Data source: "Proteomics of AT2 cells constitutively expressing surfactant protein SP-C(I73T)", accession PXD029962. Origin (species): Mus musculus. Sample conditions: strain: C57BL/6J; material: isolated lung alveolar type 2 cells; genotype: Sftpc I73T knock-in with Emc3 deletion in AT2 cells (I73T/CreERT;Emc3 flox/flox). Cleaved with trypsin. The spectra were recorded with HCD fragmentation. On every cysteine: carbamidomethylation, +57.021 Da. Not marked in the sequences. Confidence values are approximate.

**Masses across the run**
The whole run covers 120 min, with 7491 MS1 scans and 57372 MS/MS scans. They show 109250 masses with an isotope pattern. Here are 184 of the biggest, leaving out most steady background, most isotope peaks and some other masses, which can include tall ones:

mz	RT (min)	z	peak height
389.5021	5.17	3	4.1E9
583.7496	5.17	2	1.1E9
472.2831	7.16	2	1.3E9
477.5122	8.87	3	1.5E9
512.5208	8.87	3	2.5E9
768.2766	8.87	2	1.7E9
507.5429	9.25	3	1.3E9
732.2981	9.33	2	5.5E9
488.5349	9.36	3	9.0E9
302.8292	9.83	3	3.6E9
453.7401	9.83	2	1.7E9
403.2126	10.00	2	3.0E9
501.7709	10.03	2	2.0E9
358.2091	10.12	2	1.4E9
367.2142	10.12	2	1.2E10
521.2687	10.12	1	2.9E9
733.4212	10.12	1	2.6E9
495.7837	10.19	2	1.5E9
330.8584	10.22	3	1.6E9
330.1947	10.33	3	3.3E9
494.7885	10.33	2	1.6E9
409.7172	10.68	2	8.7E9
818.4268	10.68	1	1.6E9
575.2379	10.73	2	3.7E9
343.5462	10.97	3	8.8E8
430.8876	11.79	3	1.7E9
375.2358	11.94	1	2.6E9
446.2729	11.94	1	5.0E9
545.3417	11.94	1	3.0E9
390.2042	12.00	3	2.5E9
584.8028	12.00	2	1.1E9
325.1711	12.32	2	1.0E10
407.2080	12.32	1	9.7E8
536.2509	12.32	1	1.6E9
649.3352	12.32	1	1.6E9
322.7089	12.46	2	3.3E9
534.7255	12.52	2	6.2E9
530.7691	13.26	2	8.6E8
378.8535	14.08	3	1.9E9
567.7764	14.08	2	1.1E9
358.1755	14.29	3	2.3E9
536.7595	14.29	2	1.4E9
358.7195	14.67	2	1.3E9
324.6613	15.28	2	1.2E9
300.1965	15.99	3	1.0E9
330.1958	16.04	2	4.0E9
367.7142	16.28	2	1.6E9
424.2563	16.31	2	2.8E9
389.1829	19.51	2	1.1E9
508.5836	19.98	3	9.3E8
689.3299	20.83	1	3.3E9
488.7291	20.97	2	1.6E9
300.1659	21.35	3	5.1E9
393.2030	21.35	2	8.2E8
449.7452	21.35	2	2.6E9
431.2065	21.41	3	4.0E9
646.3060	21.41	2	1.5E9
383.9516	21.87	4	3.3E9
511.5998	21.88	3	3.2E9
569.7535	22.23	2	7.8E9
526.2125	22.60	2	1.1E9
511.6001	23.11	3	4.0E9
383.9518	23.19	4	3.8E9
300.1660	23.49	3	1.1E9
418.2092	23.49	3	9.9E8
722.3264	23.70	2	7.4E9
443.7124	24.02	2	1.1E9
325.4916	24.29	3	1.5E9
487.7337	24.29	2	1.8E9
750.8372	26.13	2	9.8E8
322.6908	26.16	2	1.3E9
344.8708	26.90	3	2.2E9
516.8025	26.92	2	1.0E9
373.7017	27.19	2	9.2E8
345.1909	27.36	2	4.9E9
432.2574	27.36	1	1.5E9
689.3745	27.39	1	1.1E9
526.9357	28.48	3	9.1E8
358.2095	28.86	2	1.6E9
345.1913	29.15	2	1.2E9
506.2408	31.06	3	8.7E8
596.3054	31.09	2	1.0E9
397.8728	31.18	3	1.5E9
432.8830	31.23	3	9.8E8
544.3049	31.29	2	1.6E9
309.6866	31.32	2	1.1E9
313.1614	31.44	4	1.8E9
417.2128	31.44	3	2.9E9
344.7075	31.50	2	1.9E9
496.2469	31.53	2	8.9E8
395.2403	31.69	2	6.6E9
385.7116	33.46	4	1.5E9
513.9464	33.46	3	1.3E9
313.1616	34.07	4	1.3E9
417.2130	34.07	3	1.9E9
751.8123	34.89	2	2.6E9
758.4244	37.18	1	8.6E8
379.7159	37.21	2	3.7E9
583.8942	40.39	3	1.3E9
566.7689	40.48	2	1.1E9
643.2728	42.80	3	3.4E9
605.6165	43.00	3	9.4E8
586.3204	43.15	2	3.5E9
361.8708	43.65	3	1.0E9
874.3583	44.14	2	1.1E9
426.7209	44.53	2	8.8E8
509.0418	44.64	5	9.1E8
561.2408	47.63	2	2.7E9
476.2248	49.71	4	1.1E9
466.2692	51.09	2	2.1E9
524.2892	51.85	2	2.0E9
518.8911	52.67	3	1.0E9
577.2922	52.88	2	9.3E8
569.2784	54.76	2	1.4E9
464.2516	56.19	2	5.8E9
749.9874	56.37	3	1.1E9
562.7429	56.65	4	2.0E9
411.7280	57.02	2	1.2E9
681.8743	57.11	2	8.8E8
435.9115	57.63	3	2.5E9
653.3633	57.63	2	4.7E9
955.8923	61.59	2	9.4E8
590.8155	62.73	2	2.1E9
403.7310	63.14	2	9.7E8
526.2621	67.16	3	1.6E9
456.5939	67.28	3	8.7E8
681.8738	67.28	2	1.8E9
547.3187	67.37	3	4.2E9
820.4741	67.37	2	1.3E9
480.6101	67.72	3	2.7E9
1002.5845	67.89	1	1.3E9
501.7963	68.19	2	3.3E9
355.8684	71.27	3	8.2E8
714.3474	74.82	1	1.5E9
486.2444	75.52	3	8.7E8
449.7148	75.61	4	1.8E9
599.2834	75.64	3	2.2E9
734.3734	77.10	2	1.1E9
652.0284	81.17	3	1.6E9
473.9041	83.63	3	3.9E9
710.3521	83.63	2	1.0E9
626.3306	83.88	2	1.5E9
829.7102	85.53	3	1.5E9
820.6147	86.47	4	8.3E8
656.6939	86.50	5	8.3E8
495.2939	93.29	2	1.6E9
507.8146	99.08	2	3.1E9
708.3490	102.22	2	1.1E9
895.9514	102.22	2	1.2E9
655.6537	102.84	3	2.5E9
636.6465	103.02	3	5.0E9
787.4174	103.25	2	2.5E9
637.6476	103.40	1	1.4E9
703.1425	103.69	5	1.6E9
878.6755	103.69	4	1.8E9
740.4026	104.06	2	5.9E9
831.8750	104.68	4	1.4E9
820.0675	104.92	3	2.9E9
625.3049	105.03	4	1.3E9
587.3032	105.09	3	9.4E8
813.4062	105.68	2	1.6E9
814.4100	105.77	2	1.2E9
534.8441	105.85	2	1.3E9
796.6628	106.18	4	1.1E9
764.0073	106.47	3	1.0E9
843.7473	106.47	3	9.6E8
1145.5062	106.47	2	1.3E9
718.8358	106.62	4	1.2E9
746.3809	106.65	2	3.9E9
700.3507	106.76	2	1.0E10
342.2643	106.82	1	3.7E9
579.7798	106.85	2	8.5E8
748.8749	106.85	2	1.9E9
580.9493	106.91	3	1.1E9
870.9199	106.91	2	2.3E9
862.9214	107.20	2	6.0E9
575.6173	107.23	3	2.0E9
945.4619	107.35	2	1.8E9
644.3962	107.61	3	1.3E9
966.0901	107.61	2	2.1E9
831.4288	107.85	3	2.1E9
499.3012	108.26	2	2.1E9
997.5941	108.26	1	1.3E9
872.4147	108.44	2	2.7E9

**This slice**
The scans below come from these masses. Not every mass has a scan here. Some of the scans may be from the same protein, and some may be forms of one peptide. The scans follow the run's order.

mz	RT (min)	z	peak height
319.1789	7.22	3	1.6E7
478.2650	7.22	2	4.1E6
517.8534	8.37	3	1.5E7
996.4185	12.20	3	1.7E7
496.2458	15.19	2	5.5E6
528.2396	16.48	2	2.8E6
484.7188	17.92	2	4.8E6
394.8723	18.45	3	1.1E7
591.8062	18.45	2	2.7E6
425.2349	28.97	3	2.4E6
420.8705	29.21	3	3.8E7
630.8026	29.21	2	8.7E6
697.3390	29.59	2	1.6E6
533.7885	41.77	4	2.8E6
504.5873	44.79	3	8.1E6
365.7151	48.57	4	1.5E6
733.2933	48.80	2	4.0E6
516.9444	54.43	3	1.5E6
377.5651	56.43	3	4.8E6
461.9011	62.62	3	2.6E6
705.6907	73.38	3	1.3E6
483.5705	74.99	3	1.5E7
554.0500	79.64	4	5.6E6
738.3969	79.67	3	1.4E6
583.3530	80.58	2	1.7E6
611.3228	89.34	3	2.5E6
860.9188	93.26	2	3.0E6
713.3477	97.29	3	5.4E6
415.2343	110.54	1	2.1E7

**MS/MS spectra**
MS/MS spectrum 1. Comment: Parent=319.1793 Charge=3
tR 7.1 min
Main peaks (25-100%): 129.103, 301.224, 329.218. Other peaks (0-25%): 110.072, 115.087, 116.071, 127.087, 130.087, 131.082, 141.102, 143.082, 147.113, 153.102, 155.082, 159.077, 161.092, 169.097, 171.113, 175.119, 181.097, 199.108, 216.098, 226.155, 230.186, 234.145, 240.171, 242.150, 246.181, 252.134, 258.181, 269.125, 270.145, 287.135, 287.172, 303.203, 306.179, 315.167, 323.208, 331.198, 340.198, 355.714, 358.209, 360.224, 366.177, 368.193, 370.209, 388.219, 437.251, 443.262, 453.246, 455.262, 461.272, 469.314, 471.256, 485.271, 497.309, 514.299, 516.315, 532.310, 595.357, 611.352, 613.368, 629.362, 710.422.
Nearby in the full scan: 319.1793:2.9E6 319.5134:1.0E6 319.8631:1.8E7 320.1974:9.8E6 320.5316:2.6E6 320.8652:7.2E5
Peak labels: 147.11 (y1), 234.15 (y2), 331.20 (y3), 388.22 (y4), 516.32 (y5), 613.37 (y6), 710.42 (y7), 355.71 (y7^2), 129.10 (y1-H2O), 130.09 (y1-NH3), 370.21 (y4-H2O), 595.36 (y6-H2O), 161.09 (a2)
Best match: TSGPPKGPSK (very high)
Protein: Cysteine-rich protein 2 (Crip2, Q9DCT8)

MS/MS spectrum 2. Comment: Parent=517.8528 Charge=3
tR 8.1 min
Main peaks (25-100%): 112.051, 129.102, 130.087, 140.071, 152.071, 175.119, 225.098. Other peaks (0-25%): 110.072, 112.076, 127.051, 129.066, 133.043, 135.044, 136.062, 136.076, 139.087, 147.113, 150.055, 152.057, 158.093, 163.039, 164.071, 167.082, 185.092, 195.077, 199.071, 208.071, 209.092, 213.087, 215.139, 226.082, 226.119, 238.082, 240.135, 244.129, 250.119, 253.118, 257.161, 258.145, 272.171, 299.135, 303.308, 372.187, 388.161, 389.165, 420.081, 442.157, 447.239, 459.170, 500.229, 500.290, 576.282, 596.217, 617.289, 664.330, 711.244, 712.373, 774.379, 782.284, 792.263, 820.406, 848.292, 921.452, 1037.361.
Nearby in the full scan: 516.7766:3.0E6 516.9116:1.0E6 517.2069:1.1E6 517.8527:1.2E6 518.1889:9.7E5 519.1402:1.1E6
Peak labels: no ion series assigned
Best match: not identified

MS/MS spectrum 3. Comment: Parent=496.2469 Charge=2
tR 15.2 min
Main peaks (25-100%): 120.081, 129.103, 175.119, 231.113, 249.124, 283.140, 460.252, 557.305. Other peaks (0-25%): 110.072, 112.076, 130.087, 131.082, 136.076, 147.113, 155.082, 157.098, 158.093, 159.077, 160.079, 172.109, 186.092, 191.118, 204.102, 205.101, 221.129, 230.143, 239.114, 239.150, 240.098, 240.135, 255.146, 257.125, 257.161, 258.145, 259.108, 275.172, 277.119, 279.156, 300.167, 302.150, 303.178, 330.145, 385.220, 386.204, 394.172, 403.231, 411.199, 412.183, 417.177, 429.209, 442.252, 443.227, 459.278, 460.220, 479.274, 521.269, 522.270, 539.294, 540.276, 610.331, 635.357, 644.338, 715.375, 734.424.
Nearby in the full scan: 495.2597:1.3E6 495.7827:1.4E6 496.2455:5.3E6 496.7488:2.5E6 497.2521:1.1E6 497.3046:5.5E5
Peak labels: 147.11 (y1), 275.17 (y2), 403.23 (y3), 460.25 (y4), 557.31 (y5), 279.16 (y5^2), 644.34 (y6), 715.38 (y7), 277.12 (b2), 129.10 (y1-H2O), 130.09 (y1-NH3), 257.16 (y2-H2O), 258.15 (y2-NH3), 385.22 (y3-H2O), 386.20 (y3-NH3), 443.23 (y4-NH3), 540.28 (y5-NH3), 259.11 (b2-H2O), 330.15 (b3-H2O), 417.18 (b4-H2O), 249.12 (a2), 131.08 (int(AS-CO)), 155.08 (int(PG)), 159.08 (int(AS)), 257.13 (int(QQ)), 283.14 (int(PGQ)), 411.20 (int(PGQQ)), 120.08 (imm. F)
Best match: EFASPGQQK (very high)
Protein: Voltage-gated monoatomic cation channel TMEM109 (Tmem109, Q3UBX0)

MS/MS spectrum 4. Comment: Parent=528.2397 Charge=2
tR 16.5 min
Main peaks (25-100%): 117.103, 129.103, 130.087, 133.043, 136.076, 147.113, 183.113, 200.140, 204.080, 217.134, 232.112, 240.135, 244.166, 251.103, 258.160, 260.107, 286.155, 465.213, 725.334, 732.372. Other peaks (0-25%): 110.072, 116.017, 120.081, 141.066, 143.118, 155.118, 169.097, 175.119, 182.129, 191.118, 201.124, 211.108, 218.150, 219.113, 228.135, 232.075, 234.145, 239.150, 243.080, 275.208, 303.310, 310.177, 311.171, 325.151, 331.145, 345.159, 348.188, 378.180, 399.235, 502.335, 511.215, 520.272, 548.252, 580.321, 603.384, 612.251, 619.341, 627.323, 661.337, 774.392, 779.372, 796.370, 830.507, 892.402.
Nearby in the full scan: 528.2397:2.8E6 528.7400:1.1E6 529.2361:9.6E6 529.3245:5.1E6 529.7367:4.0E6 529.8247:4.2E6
Peak labels: 147.11 (y1), 218.15 (y2), 378.18 (y3), 465.21 (y4), 612.25 (y5), 725.33 (y6), 796.37 (y7), 260.11 (b2), 331.15 (b3), 129.10 (y1-H2O), 130.09 (y1-NH3), 200.14 (y2-H2O), 201.12 (y2-NH3), 548.25 (y5-CH4SO), 661.34 (y6-CH4SO), 732.37 (y7-CH4SO), 892.40 (y8-CH4SO), 232.11 (a2), 345.16 (int(CAL)), 133.04 (imm. C(cam))
Best match: VCALM(ox)SCAK (very high)
Protein: Aldo-keto reductase family 1 member B1 (Akr1b1, P45376)
Further peaks fit a co-eluting peptide: DYCVTANSK/2 at m/z 529.24, with 234.15 (y2), 348.19 (y3), 520.27 (y5), 619.34 (y6), 779.37 (y7)

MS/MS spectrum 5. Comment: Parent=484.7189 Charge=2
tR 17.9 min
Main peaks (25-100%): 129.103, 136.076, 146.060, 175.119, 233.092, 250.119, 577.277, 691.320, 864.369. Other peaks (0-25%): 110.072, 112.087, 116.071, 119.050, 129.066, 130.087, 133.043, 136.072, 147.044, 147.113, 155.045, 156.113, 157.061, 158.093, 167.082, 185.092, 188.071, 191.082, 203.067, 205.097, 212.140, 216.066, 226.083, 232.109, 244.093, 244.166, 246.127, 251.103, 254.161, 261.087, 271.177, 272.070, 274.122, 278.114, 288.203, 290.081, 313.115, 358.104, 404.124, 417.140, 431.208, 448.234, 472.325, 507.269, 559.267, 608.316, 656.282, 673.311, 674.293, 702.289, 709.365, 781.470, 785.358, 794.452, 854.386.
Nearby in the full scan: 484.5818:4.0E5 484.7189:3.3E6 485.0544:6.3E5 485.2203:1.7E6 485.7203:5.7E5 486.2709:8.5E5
Peak labels: 175.12 (y1), 288.20 (y2), 448.23 (y3), 577.28 (y4), 691.32 (y5), 854.39 (y6), 278.11 (b2), 158.09 (y1-NH3), 271.18 (y2-NH3), 431.21 (y3-NH3), 559.27 (y4-H2O), 673.31 (y5-H2O), 674.29 (y5-NH3), 261.09 (b2-NH3), 250.12 (a2), 226.08 (int(NE-H2O)), 244.09 (int(NE)), 246.13 (int(CI-CO)), 272.07 (int(EC-H2O)), 274.12 (int(CI)), 290.08 (int(EC)), 404.12 (int(NEC)), 112.09 (imm. R-NH3), 133.04 (imm. C(cam)), 136.08 (imm. Y)
Best match: NYNECIR (very high)
Protein: Ubiquitin-conjugating enzyme E2 Z (Ube2z, Q3UE37)

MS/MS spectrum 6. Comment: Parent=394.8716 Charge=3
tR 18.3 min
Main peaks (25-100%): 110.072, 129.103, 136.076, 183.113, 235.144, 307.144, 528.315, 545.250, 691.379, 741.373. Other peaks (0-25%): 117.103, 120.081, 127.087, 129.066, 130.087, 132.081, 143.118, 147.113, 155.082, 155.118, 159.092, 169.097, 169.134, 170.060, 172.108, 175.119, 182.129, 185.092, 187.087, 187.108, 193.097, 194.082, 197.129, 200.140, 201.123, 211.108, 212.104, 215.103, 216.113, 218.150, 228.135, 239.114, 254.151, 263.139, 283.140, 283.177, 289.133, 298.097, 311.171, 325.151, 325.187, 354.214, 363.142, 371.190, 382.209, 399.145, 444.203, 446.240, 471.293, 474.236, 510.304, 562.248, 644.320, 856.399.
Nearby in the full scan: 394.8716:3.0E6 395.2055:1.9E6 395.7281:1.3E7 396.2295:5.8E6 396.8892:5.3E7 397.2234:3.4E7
Peak labels: 147.11 (y1), 307.14 (y2), 444.20 (y3), 545.25 (y4), 644.32 (y5), 741.37 (y6), 371.19 (y6^2), 856.40 (y7), 228.14 (b2), 129.10 (y1-H2O), 130.09 (y1-NH3), 289.13 (y2-H2O), 211.11 (b2-NH3), 200.14 (a2), 399.15 (int(THC)), 110.07 (imm. H)
Best match: VQVDPVTHCK (very high)
Protein: Integrin beta-1 (Itgb1, P09055)

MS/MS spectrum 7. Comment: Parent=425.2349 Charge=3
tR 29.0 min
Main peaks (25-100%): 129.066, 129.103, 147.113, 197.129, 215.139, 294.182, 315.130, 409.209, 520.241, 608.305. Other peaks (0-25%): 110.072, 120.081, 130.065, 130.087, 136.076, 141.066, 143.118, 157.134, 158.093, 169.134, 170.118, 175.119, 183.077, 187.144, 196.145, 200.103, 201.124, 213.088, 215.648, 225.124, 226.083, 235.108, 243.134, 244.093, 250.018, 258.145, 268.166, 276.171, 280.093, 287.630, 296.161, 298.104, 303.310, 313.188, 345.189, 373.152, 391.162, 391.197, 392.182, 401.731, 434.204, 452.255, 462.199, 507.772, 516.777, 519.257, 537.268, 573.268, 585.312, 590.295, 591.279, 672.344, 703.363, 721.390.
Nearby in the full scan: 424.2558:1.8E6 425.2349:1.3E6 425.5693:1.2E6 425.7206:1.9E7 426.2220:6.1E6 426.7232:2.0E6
Peak labels: 175.12 (y1), 215.65 (y3^2), 345.19 (y6^2), 401.73 (y7^2), 452.26 (y8^2), 516.78 (y9^2), 158.09 (y1-NH3), 585.31 (y5-NH3), 507.77 (y9-H2O^2), 225.12 (b2-NH3)
Best match: QLETLSGDRVR (high)
Protein: Keratin, type II cytoskeletal 71 (Krt71, Q9R0H5) (or a close relative), a common contaminant

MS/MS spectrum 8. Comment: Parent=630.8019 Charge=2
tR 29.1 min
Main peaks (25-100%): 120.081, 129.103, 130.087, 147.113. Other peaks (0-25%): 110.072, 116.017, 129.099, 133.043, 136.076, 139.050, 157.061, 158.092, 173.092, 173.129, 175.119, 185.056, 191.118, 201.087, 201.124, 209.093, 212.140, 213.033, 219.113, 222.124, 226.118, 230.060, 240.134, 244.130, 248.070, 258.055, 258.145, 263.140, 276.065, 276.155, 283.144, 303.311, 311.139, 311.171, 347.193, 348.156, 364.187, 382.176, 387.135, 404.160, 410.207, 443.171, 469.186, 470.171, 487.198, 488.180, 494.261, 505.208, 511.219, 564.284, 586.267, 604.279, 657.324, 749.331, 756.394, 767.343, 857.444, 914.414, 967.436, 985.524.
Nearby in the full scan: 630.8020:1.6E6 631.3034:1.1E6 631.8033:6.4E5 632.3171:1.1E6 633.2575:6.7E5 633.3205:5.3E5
Peak labels: 147.11 (y1), 276.16 (y2), 347.19 (y3), 494.26 (y4), 657.32 (y5), 756.39 (y6), 857.44 (y7), 276.07 (b2), 404.16 (b3), 505.21 (b4), 604.28 (b5), 767.34 (b6), 914.41 (b7), 129.10 (y1-H2O), 130.09 (y1-NH3), 258.15 (y2-H2O), 258.06 (b2-H2O), 387.14 (b3-NH3), 487.20 (b4-H2O), 488.18 (b4-NH3), 586.27 (b5-H2O), 749.33 (b6-H2O), 967.44 (b8-H2O), 133.04 (a1), 248.07 (a2), 173.09 (int(AE-CO)), 173.13 (int(TV-CO)), 191.12 (int(FA-CO)), 201.09 (int(AE)), 201.12 (int(TV)), 219.11 (int(FA)), 244.13 (int(DK)), 263.14 (int(VY)), 283.14 (int(YF-CO)), 311.14 (int(YF)), 348.16 (int(FAE)), 364.19 (int(TVY)), 382.18 (int(YFA)), 410.21 (int(VYF)), 511.22 (int(YFAE)), 120.08 (imm. F), 136.08 (imm. Y)
Best match: CDKTVYFAEK (very high)
Protein: Cysteine-rich protein 2 (Crip2, Q9DCT8)

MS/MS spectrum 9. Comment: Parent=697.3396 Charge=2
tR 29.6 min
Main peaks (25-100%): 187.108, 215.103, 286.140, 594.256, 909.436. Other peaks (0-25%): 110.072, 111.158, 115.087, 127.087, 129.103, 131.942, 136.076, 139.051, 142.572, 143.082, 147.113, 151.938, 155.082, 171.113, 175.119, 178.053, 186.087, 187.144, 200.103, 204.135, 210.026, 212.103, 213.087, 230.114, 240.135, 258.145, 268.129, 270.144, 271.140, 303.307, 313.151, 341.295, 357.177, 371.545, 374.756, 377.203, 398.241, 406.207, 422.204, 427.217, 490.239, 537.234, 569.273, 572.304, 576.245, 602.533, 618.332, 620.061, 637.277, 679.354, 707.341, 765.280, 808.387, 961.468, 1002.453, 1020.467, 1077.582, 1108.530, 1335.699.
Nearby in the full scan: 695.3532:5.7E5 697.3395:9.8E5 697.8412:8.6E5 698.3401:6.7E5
Peak labels: 147.11 (y1), 377.20 (y3), 537.23 (y4), 594.26 (y5), 707.34 (y6), 808.39 (y7), 909.44 (y8), 1108.53 (y10), 215.10 (b2), 286.14 (b3), 357.18 (b4), 129.10 (y1-H2O), 576.25 (y5-H2O), 1020.47 (y9-NH3), 268.13 (b3-H2O), 187.11 (a2), 258.15 (a3), 115.09 (int(AA-CO)), 143.08 (int(AA)), 171.11 (int(VA)), 200.10 (int(AQ)), 212.10 (int(QT-H2O)), 230.11 (int(QT)), 271.14 (int(AAQ))
Best match: DVAAQTTLGCTEK (very high)
Protein: KN motif and ankyrin repeat domain-containing protein 3 (Kank3, Q9Z1P7)

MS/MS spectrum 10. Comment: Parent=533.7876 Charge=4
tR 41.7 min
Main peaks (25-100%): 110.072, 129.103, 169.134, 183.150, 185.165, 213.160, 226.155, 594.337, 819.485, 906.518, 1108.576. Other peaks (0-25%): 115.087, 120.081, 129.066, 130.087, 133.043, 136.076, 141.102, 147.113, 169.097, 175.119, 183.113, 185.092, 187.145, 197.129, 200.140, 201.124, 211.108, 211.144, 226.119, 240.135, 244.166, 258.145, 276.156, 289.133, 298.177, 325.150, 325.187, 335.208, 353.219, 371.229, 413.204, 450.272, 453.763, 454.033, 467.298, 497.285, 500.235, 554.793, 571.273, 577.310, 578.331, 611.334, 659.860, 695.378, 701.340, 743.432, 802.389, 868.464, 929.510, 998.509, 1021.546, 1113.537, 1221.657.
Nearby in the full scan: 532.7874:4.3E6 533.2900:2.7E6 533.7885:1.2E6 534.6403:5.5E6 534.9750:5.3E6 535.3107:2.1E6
Peak labels: 147.11 (y1), 276.16 (y2), 701.34 (y5), 802.39 (y6), 998.51 (y8), 1113.54 (y9), 258.15 (b2), 371.23 (b3), 129.10 (y1-H2O), 130.09 (y1-NH3), 240.14 (b2-H2O), 353.22 (b3-H2O), 450.27 (b4-H2O), 578.33 (b5-H2O), 110.07 (imm. H), 133.04 (imm. C(cam))
Best match: EKLPQPVQVDPVTHCKEK (high)
Protein: Integrin beta-1 (Itgb1, P09055)
Further peaks fit a co-eluting peptide: IVAPISDSPKPPPQR/3 at m/z 534.64, with 175.12 (y1), 213.16 (b2), 497.29 (y4), 594.34 (y5), 819.49 (y7), 906.52 (y8), 1021.55 (y9), 1108.58 (y10), 1221.66 (y11)

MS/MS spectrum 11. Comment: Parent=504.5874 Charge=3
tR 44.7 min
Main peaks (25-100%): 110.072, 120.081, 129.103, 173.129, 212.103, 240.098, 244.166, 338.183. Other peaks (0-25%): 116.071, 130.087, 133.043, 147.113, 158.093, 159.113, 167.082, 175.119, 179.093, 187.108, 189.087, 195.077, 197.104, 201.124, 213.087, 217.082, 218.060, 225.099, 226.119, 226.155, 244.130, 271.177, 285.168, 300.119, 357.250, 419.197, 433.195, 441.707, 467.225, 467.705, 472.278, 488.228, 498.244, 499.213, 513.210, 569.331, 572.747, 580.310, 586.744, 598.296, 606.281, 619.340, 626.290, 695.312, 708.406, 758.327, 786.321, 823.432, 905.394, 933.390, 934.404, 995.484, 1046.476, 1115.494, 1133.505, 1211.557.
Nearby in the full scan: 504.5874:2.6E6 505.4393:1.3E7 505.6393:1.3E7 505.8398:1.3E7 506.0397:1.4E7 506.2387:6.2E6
Peak labels: 175.12 (y1), 338.18 (y2), 467.23 (y3), 580.31 (y4), 708.41 (y5), 823.43 (y6), 995.48 (y8), 498.24 (y8^2), 1211.56 (y10), 606.28 (y10^2), 187.11 (b2), 158.09 (y1-NH3), 159.11 (a2)
Best match: VSISEGDDKIEYR selected as M+1 (high)
Protein: rRNA 2'-O-methyltransferase fibrillarin (Fbl, P35550)

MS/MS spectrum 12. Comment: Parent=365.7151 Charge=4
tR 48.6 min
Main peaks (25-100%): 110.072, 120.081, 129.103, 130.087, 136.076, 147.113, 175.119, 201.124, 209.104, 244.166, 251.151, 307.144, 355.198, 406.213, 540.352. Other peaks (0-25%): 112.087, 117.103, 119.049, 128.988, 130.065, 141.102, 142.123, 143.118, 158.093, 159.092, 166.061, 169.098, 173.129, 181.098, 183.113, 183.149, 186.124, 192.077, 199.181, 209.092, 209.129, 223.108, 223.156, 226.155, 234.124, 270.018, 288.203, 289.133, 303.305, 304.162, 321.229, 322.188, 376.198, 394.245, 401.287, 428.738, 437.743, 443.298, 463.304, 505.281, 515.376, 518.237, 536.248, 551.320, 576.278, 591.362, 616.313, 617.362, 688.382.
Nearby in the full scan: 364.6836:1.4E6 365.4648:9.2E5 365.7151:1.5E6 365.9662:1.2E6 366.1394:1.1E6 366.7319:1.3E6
Peak labels: no ion series assigned
Best match: unidentified

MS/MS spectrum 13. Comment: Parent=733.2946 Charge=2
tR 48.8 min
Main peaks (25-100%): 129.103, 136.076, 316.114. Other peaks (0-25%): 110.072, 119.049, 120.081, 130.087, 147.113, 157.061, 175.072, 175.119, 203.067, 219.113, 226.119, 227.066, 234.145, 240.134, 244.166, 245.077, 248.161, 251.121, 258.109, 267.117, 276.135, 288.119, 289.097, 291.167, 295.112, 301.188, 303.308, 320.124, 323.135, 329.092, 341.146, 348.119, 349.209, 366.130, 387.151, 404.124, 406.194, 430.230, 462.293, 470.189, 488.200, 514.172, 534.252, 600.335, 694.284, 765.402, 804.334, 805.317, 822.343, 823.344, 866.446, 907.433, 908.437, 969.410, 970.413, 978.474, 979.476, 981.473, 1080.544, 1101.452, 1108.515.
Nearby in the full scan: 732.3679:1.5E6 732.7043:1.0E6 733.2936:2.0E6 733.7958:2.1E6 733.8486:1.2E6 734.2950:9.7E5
Peak labels: 147.11 (y1), 234.15 (y2), 291.17 (y3), 406.19 (y4), 534.25 (y6), 694.28 (y7), 822.34 (y8), 969.41 (y9), 203.07 (b2), 366.13 (b3), 129.10 (y1-H2O), 130.09 (y1-NH3), 804.33 (y8-H2O), 805.32 (y8-NH3), 348.12 (b3-H2O), 175.07 (a2), 267.12 (int(YM-CO)), 276.14 (int(FQ)), 289.10 (int(QC)), 295.11 (int(YM)), 404.12 (int(CGAD)), 120.08 (imm. F), 136.08 (imm. Y)
Best match: SDYMFQCGADGSK (very high)
Protein: Glutathione synthetase (Gss, P51855)

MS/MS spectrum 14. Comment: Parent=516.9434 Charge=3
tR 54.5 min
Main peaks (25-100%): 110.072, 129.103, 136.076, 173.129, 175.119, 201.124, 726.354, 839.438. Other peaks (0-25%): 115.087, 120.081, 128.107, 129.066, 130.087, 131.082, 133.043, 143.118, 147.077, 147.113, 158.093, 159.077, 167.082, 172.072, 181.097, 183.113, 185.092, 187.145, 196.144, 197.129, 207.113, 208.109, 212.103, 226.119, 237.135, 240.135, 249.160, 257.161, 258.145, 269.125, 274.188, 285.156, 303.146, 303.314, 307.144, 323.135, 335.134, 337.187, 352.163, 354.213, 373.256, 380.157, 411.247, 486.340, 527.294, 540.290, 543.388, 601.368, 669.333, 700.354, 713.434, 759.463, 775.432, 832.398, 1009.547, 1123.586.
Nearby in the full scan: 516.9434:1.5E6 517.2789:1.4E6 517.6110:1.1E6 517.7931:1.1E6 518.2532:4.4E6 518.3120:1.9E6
Peak labels: 175.12 (y1), 274.19 (y2), 411.25 (y3), 540.29 (y4), 669.33 (y5), 726.35 (y6), 839.44 (y7), 1123.59 (y10), 201.12 (b2), 158.09 (y1-NH3), 257.16 (y2-NH3), 183.11 (b2-H2O), 173.13 (a2), 172.07 (int(NG)), 212.10 (int(PN)), 226.12 (int(QP)), 237.14 (int(HV)), 269.13 (int(PNG)), 285.16 (int(NGL)), 110.07 (imm. H)
Best match: TVQPNGLLGEEHVR (very high)
Protein: FK506-binding protein 15 (Fkbp15, Q6P9Q6)

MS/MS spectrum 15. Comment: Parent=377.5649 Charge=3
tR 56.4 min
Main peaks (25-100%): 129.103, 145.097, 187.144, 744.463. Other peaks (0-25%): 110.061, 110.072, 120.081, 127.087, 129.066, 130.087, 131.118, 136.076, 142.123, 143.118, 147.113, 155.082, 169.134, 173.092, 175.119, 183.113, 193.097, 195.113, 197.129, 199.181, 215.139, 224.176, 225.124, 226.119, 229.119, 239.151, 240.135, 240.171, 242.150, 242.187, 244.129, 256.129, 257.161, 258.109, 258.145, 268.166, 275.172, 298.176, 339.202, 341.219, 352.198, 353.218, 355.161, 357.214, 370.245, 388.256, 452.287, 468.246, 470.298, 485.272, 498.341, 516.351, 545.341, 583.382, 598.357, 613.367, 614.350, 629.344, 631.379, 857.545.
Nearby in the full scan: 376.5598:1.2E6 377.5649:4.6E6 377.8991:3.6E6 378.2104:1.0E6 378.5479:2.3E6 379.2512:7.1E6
Peak labels: 147.11 (y1), 275.17 (y2), 388.26 (y3), 516.35 (y4), 631.38 (y5), 744.46 (y6), 857.55 (y7), 173.09 (b2), 129.10 (y1-H2O), 130.09 (y1-NH3), 257.16 (y2-H2O), 258.15 (y2-NH3), 370.25 (y3-H2O), 498.34 (y4-H2O), 613.37 (y5-H2O), 614.35 (y5-NH3), 155.08 (b2-H2O), 256.13 (b3-H2O), 145.10 (a2), 357.21 (int(LDK)), 470.30 (int(ILDK)), 485.27 (int(DKLQ))
Best match: TATILDKLQK (very high)
Protein: CD63 antigen (Cd63, P41731)

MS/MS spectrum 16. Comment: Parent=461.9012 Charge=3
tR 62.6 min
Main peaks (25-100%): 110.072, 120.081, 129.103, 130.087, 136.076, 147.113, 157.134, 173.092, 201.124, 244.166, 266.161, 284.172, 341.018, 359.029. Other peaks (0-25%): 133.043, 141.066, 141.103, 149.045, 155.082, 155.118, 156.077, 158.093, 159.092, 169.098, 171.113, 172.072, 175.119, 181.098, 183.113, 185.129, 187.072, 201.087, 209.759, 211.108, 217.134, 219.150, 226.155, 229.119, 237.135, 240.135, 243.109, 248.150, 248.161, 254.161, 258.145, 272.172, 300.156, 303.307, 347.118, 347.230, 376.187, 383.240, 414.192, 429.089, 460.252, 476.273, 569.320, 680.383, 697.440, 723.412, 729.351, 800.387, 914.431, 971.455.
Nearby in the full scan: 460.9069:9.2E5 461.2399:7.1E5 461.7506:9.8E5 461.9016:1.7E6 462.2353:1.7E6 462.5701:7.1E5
Peak labels: 147.11 (y1), 284.17 (y2), 383.24 (y3), 569.32 (y4), 729.35 (y5), 800.39 (y6), 914.43 (y7), 971.46 (y8), 185.13 (b2), 300.16 (b3), 129.10 (y1-H2O), 130.09 (y1-NH3), 266.16 (y2-H2O), 157.13 (a2), 243.11 (int(GNA)), 110.07 (imm. H), 133.04 (imm. C(cam)), 159.09 (imm. W)
Best match: IADLGNACWVHK (very high)
Protein: SRSF protein kinase 1 (Srpk1, O70551) (or a close relative)

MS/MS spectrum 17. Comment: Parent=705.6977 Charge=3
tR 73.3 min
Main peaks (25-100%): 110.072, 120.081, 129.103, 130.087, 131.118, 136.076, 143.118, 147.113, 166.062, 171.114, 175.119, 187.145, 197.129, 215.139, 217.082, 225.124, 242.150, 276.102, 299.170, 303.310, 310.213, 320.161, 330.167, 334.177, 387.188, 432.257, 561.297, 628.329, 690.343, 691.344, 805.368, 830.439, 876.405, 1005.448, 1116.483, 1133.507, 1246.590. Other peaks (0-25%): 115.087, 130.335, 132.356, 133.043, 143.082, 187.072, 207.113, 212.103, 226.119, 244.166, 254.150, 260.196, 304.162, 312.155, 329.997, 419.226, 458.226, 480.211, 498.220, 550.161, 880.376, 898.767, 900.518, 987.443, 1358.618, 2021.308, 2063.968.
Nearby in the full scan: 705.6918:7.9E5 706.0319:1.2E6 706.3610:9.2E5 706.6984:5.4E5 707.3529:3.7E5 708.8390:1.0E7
Peak labels: 175.12 (y1), 304.16 (y2), 432.26 (y3), 561.30 (y4), 690.34 (y5), 805.37 (y6), 876.41 (y7), 1005.45 (y8), 1133.51 (y9), 1246.59 (y10), 242.15 (b2), 299.17 (b3), 628.33 (b6), 987.44 (y8-H2O), 1116.48 (y9-NH3), 225.12 (b2-NH3), 312.16 (int(LTD-H2O)), 330.17 (int(LTD)), 387.19 (int(EEK)), 458.23 (int(TDLQ))
Best match: IQGLTDLQLQEADEEKER (high)
Protein: Centriolin (Cntrl, A2AL36)

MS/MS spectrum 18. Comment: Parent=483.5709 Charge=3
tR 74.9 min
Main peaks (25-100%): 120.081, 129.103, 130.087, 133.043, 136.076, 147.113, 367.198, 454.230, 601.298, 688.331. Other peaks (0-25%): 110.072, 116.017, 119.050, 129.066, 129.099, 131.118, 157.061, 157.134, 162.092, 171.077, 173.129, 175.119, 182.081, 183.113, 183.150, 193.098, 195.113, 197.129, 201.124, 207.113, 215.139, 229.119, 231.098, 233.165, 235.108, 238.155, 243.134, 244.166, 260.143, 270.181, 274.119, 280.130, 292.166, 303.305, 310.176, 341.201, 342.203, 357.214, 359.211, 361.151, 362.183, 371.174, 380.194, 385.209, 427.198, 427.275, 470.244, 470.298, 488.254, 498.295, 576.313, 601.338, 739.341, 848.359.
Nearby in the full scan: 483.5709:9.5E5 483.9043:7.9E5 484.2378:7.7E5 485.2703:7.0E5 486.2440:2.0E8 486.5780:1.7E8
Peak labels: 147.11 (y1), 310.18 (y2), 367.20 (y3), 454.23 (y4), 601.30 (y5), 688.33 (y6), 848.36 (y7), 260.14 (b2), 359.21 (b3), 488.25 (b4), 601.34 (b5), 129.10 (y1-H2O), 130.09 (y1-NH3), 341.20 (b3-H2O), 470.24 (b4-H2O), 292.17 (b5-H2O^2), 201.12 (int(VE-CO)), 207.11 (int(SF-CO)), 215.14 (int(EL-CO)), 229.12 (int(VE)), 235.11 (int(SF)), 243.13 (int(EL)), 342.20 (int(VEL)), 357.21 (int(KVE)), 470.30 (int(KVEL)), 120.08 (imm. F), 133.04 (imm. C(cam)), 136.08 (imm. Y)
Best match: MKVELCSFSGYK (very high)
Protein: Large ribosomal subunit protein eL24 (Rpl24, Q8BP67)

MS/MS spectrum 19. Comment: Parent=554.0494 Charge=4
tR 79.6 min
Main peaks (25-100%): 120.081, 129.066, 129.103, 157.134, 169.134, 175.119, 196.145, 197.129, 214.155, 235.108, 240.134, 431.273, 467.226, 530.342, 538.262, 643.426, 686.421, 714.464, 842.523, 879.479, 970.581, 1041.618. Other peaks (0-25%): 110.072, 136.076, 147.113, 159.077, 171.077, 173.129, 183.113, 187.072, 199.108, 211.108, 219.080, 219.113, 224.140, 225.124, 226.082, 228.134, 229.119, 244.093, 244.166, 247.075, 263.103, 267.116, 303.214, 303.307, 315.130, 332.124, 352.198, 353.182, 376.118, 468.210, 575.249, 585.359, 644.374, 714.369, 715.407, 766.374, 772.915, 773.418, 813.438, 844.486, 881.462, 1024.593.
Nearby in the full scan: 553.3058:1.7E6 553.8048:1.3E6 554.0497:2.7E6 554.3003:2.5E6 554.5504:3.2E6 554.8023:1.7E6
Peak labels: 175.12 (y1), 303.21 (y2), 431.27 (y3), 530.34 (y4), 643.43 (y5), 714.46 (y6), 842.52 (y7), 970.58 (y8), 1041.62 (y9), 585.36 (y10^2), 715.41 (y12^2), 772.92 (y13^2), 1024.59 (y9-NH3), 224.14 (b2-H2O), 225.12 (b2-NH3), 352.20 (b3-H2O), 353.18 (b3-NH3), 467.23 (b4-H2O), 468.21 (b4-NH3), 538.26 (b5-H2O), 766.37 (b7-H2O), 214.16 (a2), 159.08 (int(DA-CO)), 187.07 (int(DA)), 219.08 (int(DM-CO)), 228.13 (int(VQ)), 229.12 (int(ID)), 244.09 (int(QD)), 247.08 (int(DM)), 315.13 (int(QDA)), 376.12 (int(DME)), 773.42 (y13^2 13C)
Best match: QIQDAIDMEKAQQALVQKR (very high)
Protein: ATP synthase peripheral stalk subunit b, mitochondrial (Atp5pb, Q9CQQ7)

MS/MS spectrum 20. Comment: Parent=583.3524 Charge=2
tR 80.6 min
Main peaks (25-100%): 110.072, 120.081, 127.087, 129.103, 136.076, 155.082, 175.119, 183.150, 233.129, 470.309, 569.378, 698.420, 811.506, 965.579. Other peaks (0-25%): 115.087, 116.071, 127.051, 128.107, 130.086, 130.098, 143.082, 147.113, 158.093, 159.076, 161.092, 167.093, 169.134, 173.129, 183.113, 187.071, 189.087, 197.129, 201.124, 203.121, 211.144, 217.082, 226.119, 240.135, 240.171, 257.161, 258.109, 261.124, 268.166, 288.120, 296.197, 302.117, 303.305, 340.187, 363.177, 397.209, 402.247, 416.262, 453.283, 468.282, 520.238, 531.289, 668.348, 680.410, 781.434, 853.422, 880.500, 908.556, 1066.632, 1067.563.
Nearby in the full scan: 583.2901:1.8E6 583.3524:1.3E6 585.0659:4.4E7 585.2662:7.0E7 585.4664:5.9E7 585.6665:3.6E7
Peak labels: 175.12 (y1), 470.31 (y4), 569.38 (y5), 698.42 (y6), 811.51 (y7), 908.56 (y8), 965.58 (y9), 1066.63 (y10), 201.12 (b2), 468.28 (b5), 158.09 (y1-NH3), 257.16 (y2-NH3), 453.28 (y4-NH3), 680.41 (y6-H2O), 183.11 (b2-H2O), 240.14 (b3-H2O), 173.13 (a2), 127.09 (int(GP-CO)), 155.08 (int(GP)), 159.08 (int(TG)), 169.13 (int(VP-CO)), 183.15 (int(PI-CO)), 197.13 (int(VP)), 211.14 (int(PI)), 268.17 (int(GPI)), 296.20 (int(VPV)), 340.19 (int(PIE)), 397.21 (int(GPIE))
Best match: VTGPIEVPVVR (very high)
Protein: Cysteine-rich protein 2 (Crip2, Q9DCT8)

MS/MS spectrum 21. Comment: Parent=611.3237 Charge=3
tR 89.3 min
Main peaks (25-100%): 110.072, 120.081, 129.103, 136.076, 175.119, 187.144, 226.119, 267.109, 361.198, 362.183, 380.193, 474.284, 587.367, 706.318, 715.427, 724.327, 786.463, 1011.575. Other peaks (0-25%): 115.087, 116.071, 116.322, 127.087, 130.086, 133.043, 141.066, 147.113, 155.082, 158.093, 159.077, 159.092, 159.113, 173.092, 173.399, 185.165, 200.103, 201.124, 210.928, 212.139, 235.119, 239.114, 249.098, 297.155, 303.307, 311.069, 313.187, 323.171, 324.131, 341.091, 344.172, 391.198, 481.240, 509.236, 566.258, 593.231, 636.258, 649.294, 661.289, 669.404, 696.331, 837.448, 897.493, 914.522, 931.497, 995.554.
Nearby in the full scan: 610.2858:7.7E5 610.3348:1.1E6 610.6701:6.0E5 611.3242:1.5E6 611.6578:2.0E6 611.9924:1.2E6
Peak labels: 175.12 (y1), 361.20 (y2), 474.28 (y3), 587.37 (y4), 715.43 (y5), 786.46 (y6), 914.52 (y7), 1011.58 (y8), 267.11 (b2), 380.19 (b3), 509.24 (b4), 566.26 (b5), 724.33 (b7), 158.09 (y1-NH3), 344.17 (y2-NH3), 897.49 (y7-NH3), 249.10 (b2-H2O), 362.18 (b3-H2O), 649.29 (b6-H2O), 706.32 (b7-H2O), 239.11 (a2), 481.24 (a4), 696.33 (a7), 127.09 (int(GP-CO)), 141.07 (int(GT-H2O)), 155.08 (int(GP)), 159.08 (int(GT)), 200.10 (int(QA)), 226.12 (int(PQ)), 297.16 (int(PQA)), 313.19 (int(AQL)), 323.17 (int(PPQ)), 110.07 (imm. H), 159.09 (imm. W)
Best match: HEIEGTGPPQAQLLWR (very high)
Protein: Protein Niban 2 (Niban2, Q8R1F1)

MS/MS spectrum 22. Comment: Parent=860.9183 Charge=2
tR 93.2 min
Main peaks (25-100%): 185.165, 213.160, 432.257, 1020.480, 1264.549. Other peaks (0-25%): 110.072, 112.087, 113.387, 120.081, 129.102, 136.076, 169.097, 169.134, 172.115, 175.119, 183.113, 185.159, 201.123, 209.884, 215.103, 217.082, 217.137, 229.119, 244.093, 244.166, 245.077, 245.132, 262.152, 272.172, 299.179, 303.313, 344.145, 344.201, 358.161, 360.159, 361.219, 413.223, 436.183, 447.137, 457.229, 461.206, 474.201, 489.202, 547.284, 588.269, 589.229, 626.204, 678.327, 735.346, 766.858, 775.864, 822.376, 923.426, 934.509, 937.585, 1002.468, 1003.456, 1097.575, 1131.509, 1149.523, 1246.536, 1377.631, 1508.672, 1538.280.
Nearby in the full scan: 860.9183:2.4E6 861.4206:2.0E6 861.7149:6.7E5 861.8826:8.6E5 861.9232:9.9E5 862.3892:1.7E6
Peak labels: 175.12 (y1), 262.15 (y2), 361.22 (y3), 432.26 (y4), 547.28 (y5), 678.33 (y6), 735.35 (y7), 822.38 (y8), 923.43 (y9), 1020.48 (y10), 1149.52 (y11), 1264.55 (y12), 1377.63 (y13), 1508.67 (y14), 213.16 (b2), 344.20 (b3), 1002.47 (y10-H2O), 1003.46 (y10-NH3), 1131.51 (y11-H2O), 1246.54 (y12-H2O), 185.17 (a2), 201.12 (int(LD-CO)), 217.08 (int(DE-CO)), 217.14 (int(LM-CO)), 229.12 (int(LD)), 245.08 (int(DE)), 245.13 (int(LM)), 358.16 (int(LDE)), 360.16 (int(MLD)), 474.20 (int(PTSGM)), 489.20 (int(MLDE)), 589.23 (int(PTSGMD)), 112.09 (imm. R-NH3)
Best match: VLMLDEPTSGMDAVSR (very high)
Protein: Phospholipid-transporting ATPase ABCA3 (Abca3, Q8R420)

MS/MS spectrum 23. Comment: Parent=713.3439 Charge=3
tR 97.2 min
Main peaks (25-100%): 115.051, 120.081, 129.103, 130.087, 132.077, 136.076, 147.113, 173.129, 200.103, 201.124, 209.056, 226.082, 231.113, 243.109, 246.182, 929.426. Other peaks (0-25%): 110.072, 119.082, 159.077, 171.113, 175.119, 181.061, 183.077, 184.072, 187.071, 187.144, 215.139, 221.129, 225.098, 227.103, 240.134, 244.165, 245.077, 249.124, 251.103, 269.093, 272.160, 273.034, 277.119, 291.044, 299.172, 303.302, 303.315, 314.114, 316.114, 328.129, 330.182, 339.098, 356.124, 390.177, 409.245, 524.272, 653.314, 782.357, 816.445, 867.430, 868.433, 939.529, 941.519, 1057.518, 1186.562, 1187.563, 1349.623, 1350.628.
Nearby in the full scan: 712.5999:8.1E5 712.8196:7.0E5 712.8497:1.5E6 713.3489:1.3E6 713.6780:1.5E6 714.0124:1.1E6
Peak labels: 147.11 (y1), 246.18 (y2), 409.25 (y3), 524.27 (y4), 653.31 (y5), 782.36 (y6), 929.43 (y7), 1057.52 (y8), 1186.56 (y9), 1349.62 (y10), 243.11 (b2), 390.18 (b3), 129.10 (y1-H2O), 130.09 (y1-NH3), 225.10 (b2-H2O), 226.08 (b2-NH3), 171.11 (int(VA)), 173.13 (int(TV-CO)), 200.10 (int(AQ)), 201.12 (int(TV)), 221.13 (int(FT-CO)), 231.11 (int(FT-H2O)), 245.08 (int(ED)), 249.12 (int(FT)), 272.16 (int(TVA)), 277.12 (int(FE)), 299.17 (int(VAQ)), 120.08 (imm. F), 136.08 (imm. Y), 1187.56 (y9 13C), 1350.63 (y10 13C)
Best match: NQFTVAQYEKFEEDYVK (very high)
Protein: Sulfotransferase 1 family member D1 (Sult1d1, Q3UZZ6)

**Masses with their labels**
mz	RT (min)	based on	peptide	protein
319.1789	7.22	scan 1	TSGPPKGPSK	Crip2
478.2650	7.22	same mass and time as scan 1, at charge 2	TSGPPKGPSK	Crip2
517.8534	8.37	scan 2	no label	-
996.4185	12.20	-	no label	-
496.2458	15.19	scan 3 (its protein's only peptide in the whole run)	EFASPGQQK	Tmem109 (rests on one peptide)
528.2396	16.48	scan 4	VCALM(ox)SCAK	Akr1b1
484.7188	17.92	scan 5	NYNECIR	Ube2z
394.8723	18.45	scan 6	VQVDPVTHCK	Itgb1
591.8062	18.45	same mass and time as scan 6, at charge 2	VQVDPVTHCK	Itgb1
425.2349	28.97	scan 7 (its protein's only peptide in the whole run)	QLETLSGDRVR	Krt71 (or a close relative), a contaminant (rests on one peptide)
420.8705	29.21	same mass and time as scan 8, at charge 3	CDKTVYFAEK	Crip2
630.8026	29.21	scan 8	CDKTVYFAEK	Crip2
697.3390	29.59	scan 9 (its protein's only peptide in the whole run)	DVAAQTTLGCTEK	Kank3 (rests on one peptide)
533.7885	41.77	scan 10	EKLPQPVQVDPVTHCKEK	Itgb1
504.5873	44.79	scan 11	VSISEGDDKIEYR selected as M+1	Fbl
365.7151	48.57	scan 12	no label	-
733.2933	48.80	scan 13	SDYMFQCGADGSK	Gss
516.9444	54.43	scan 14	TVQPNGLLGEEHVR	Fkbp15
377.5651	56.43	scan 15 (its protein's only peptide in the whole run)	TATILDKLQK	Cd63 (rests on one peptide)
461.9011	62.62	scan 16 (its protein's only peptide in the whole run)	IADLGNACWVHK	Srpk1 (or a close relative) (rests on one peptide)
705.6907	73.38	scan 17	IQGLTDLQLQEADEEKER	Cntrl
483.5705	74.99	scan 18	MKVELCSFSGYK	Rpl24
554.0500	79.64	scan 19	QIQDAIDMEKAQQALVQKR	Atp5pb
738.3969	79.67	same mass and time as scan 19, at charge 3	QIQDAIDMEKAQQALVQKR	Atp5pb
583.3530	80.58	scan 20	VTGPIEVPVVR	Crip2
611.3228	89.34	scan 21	HEIEGTGPPQAQLLWR	Niban2
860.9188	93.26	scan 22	VLMLDEPTSGMDAVSR	Abca3
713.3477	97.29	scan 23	NQFTVAQYEKFEEDYVK	Sult1d1
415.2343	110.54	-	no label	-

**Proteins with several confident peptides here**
- Scans 1, 8 and 20: 3 peptides of Cysteine-rich protein 2 (Crip2, Q9DCT8). These scans cover residues 8-17, 87-97 and 103-112 of its 208 residues.
- Scans 6 and 10: 2 peptides of Integrin beta-1 (Itgb1, P09055). These scans cover residues 677-694 of its 798 residues.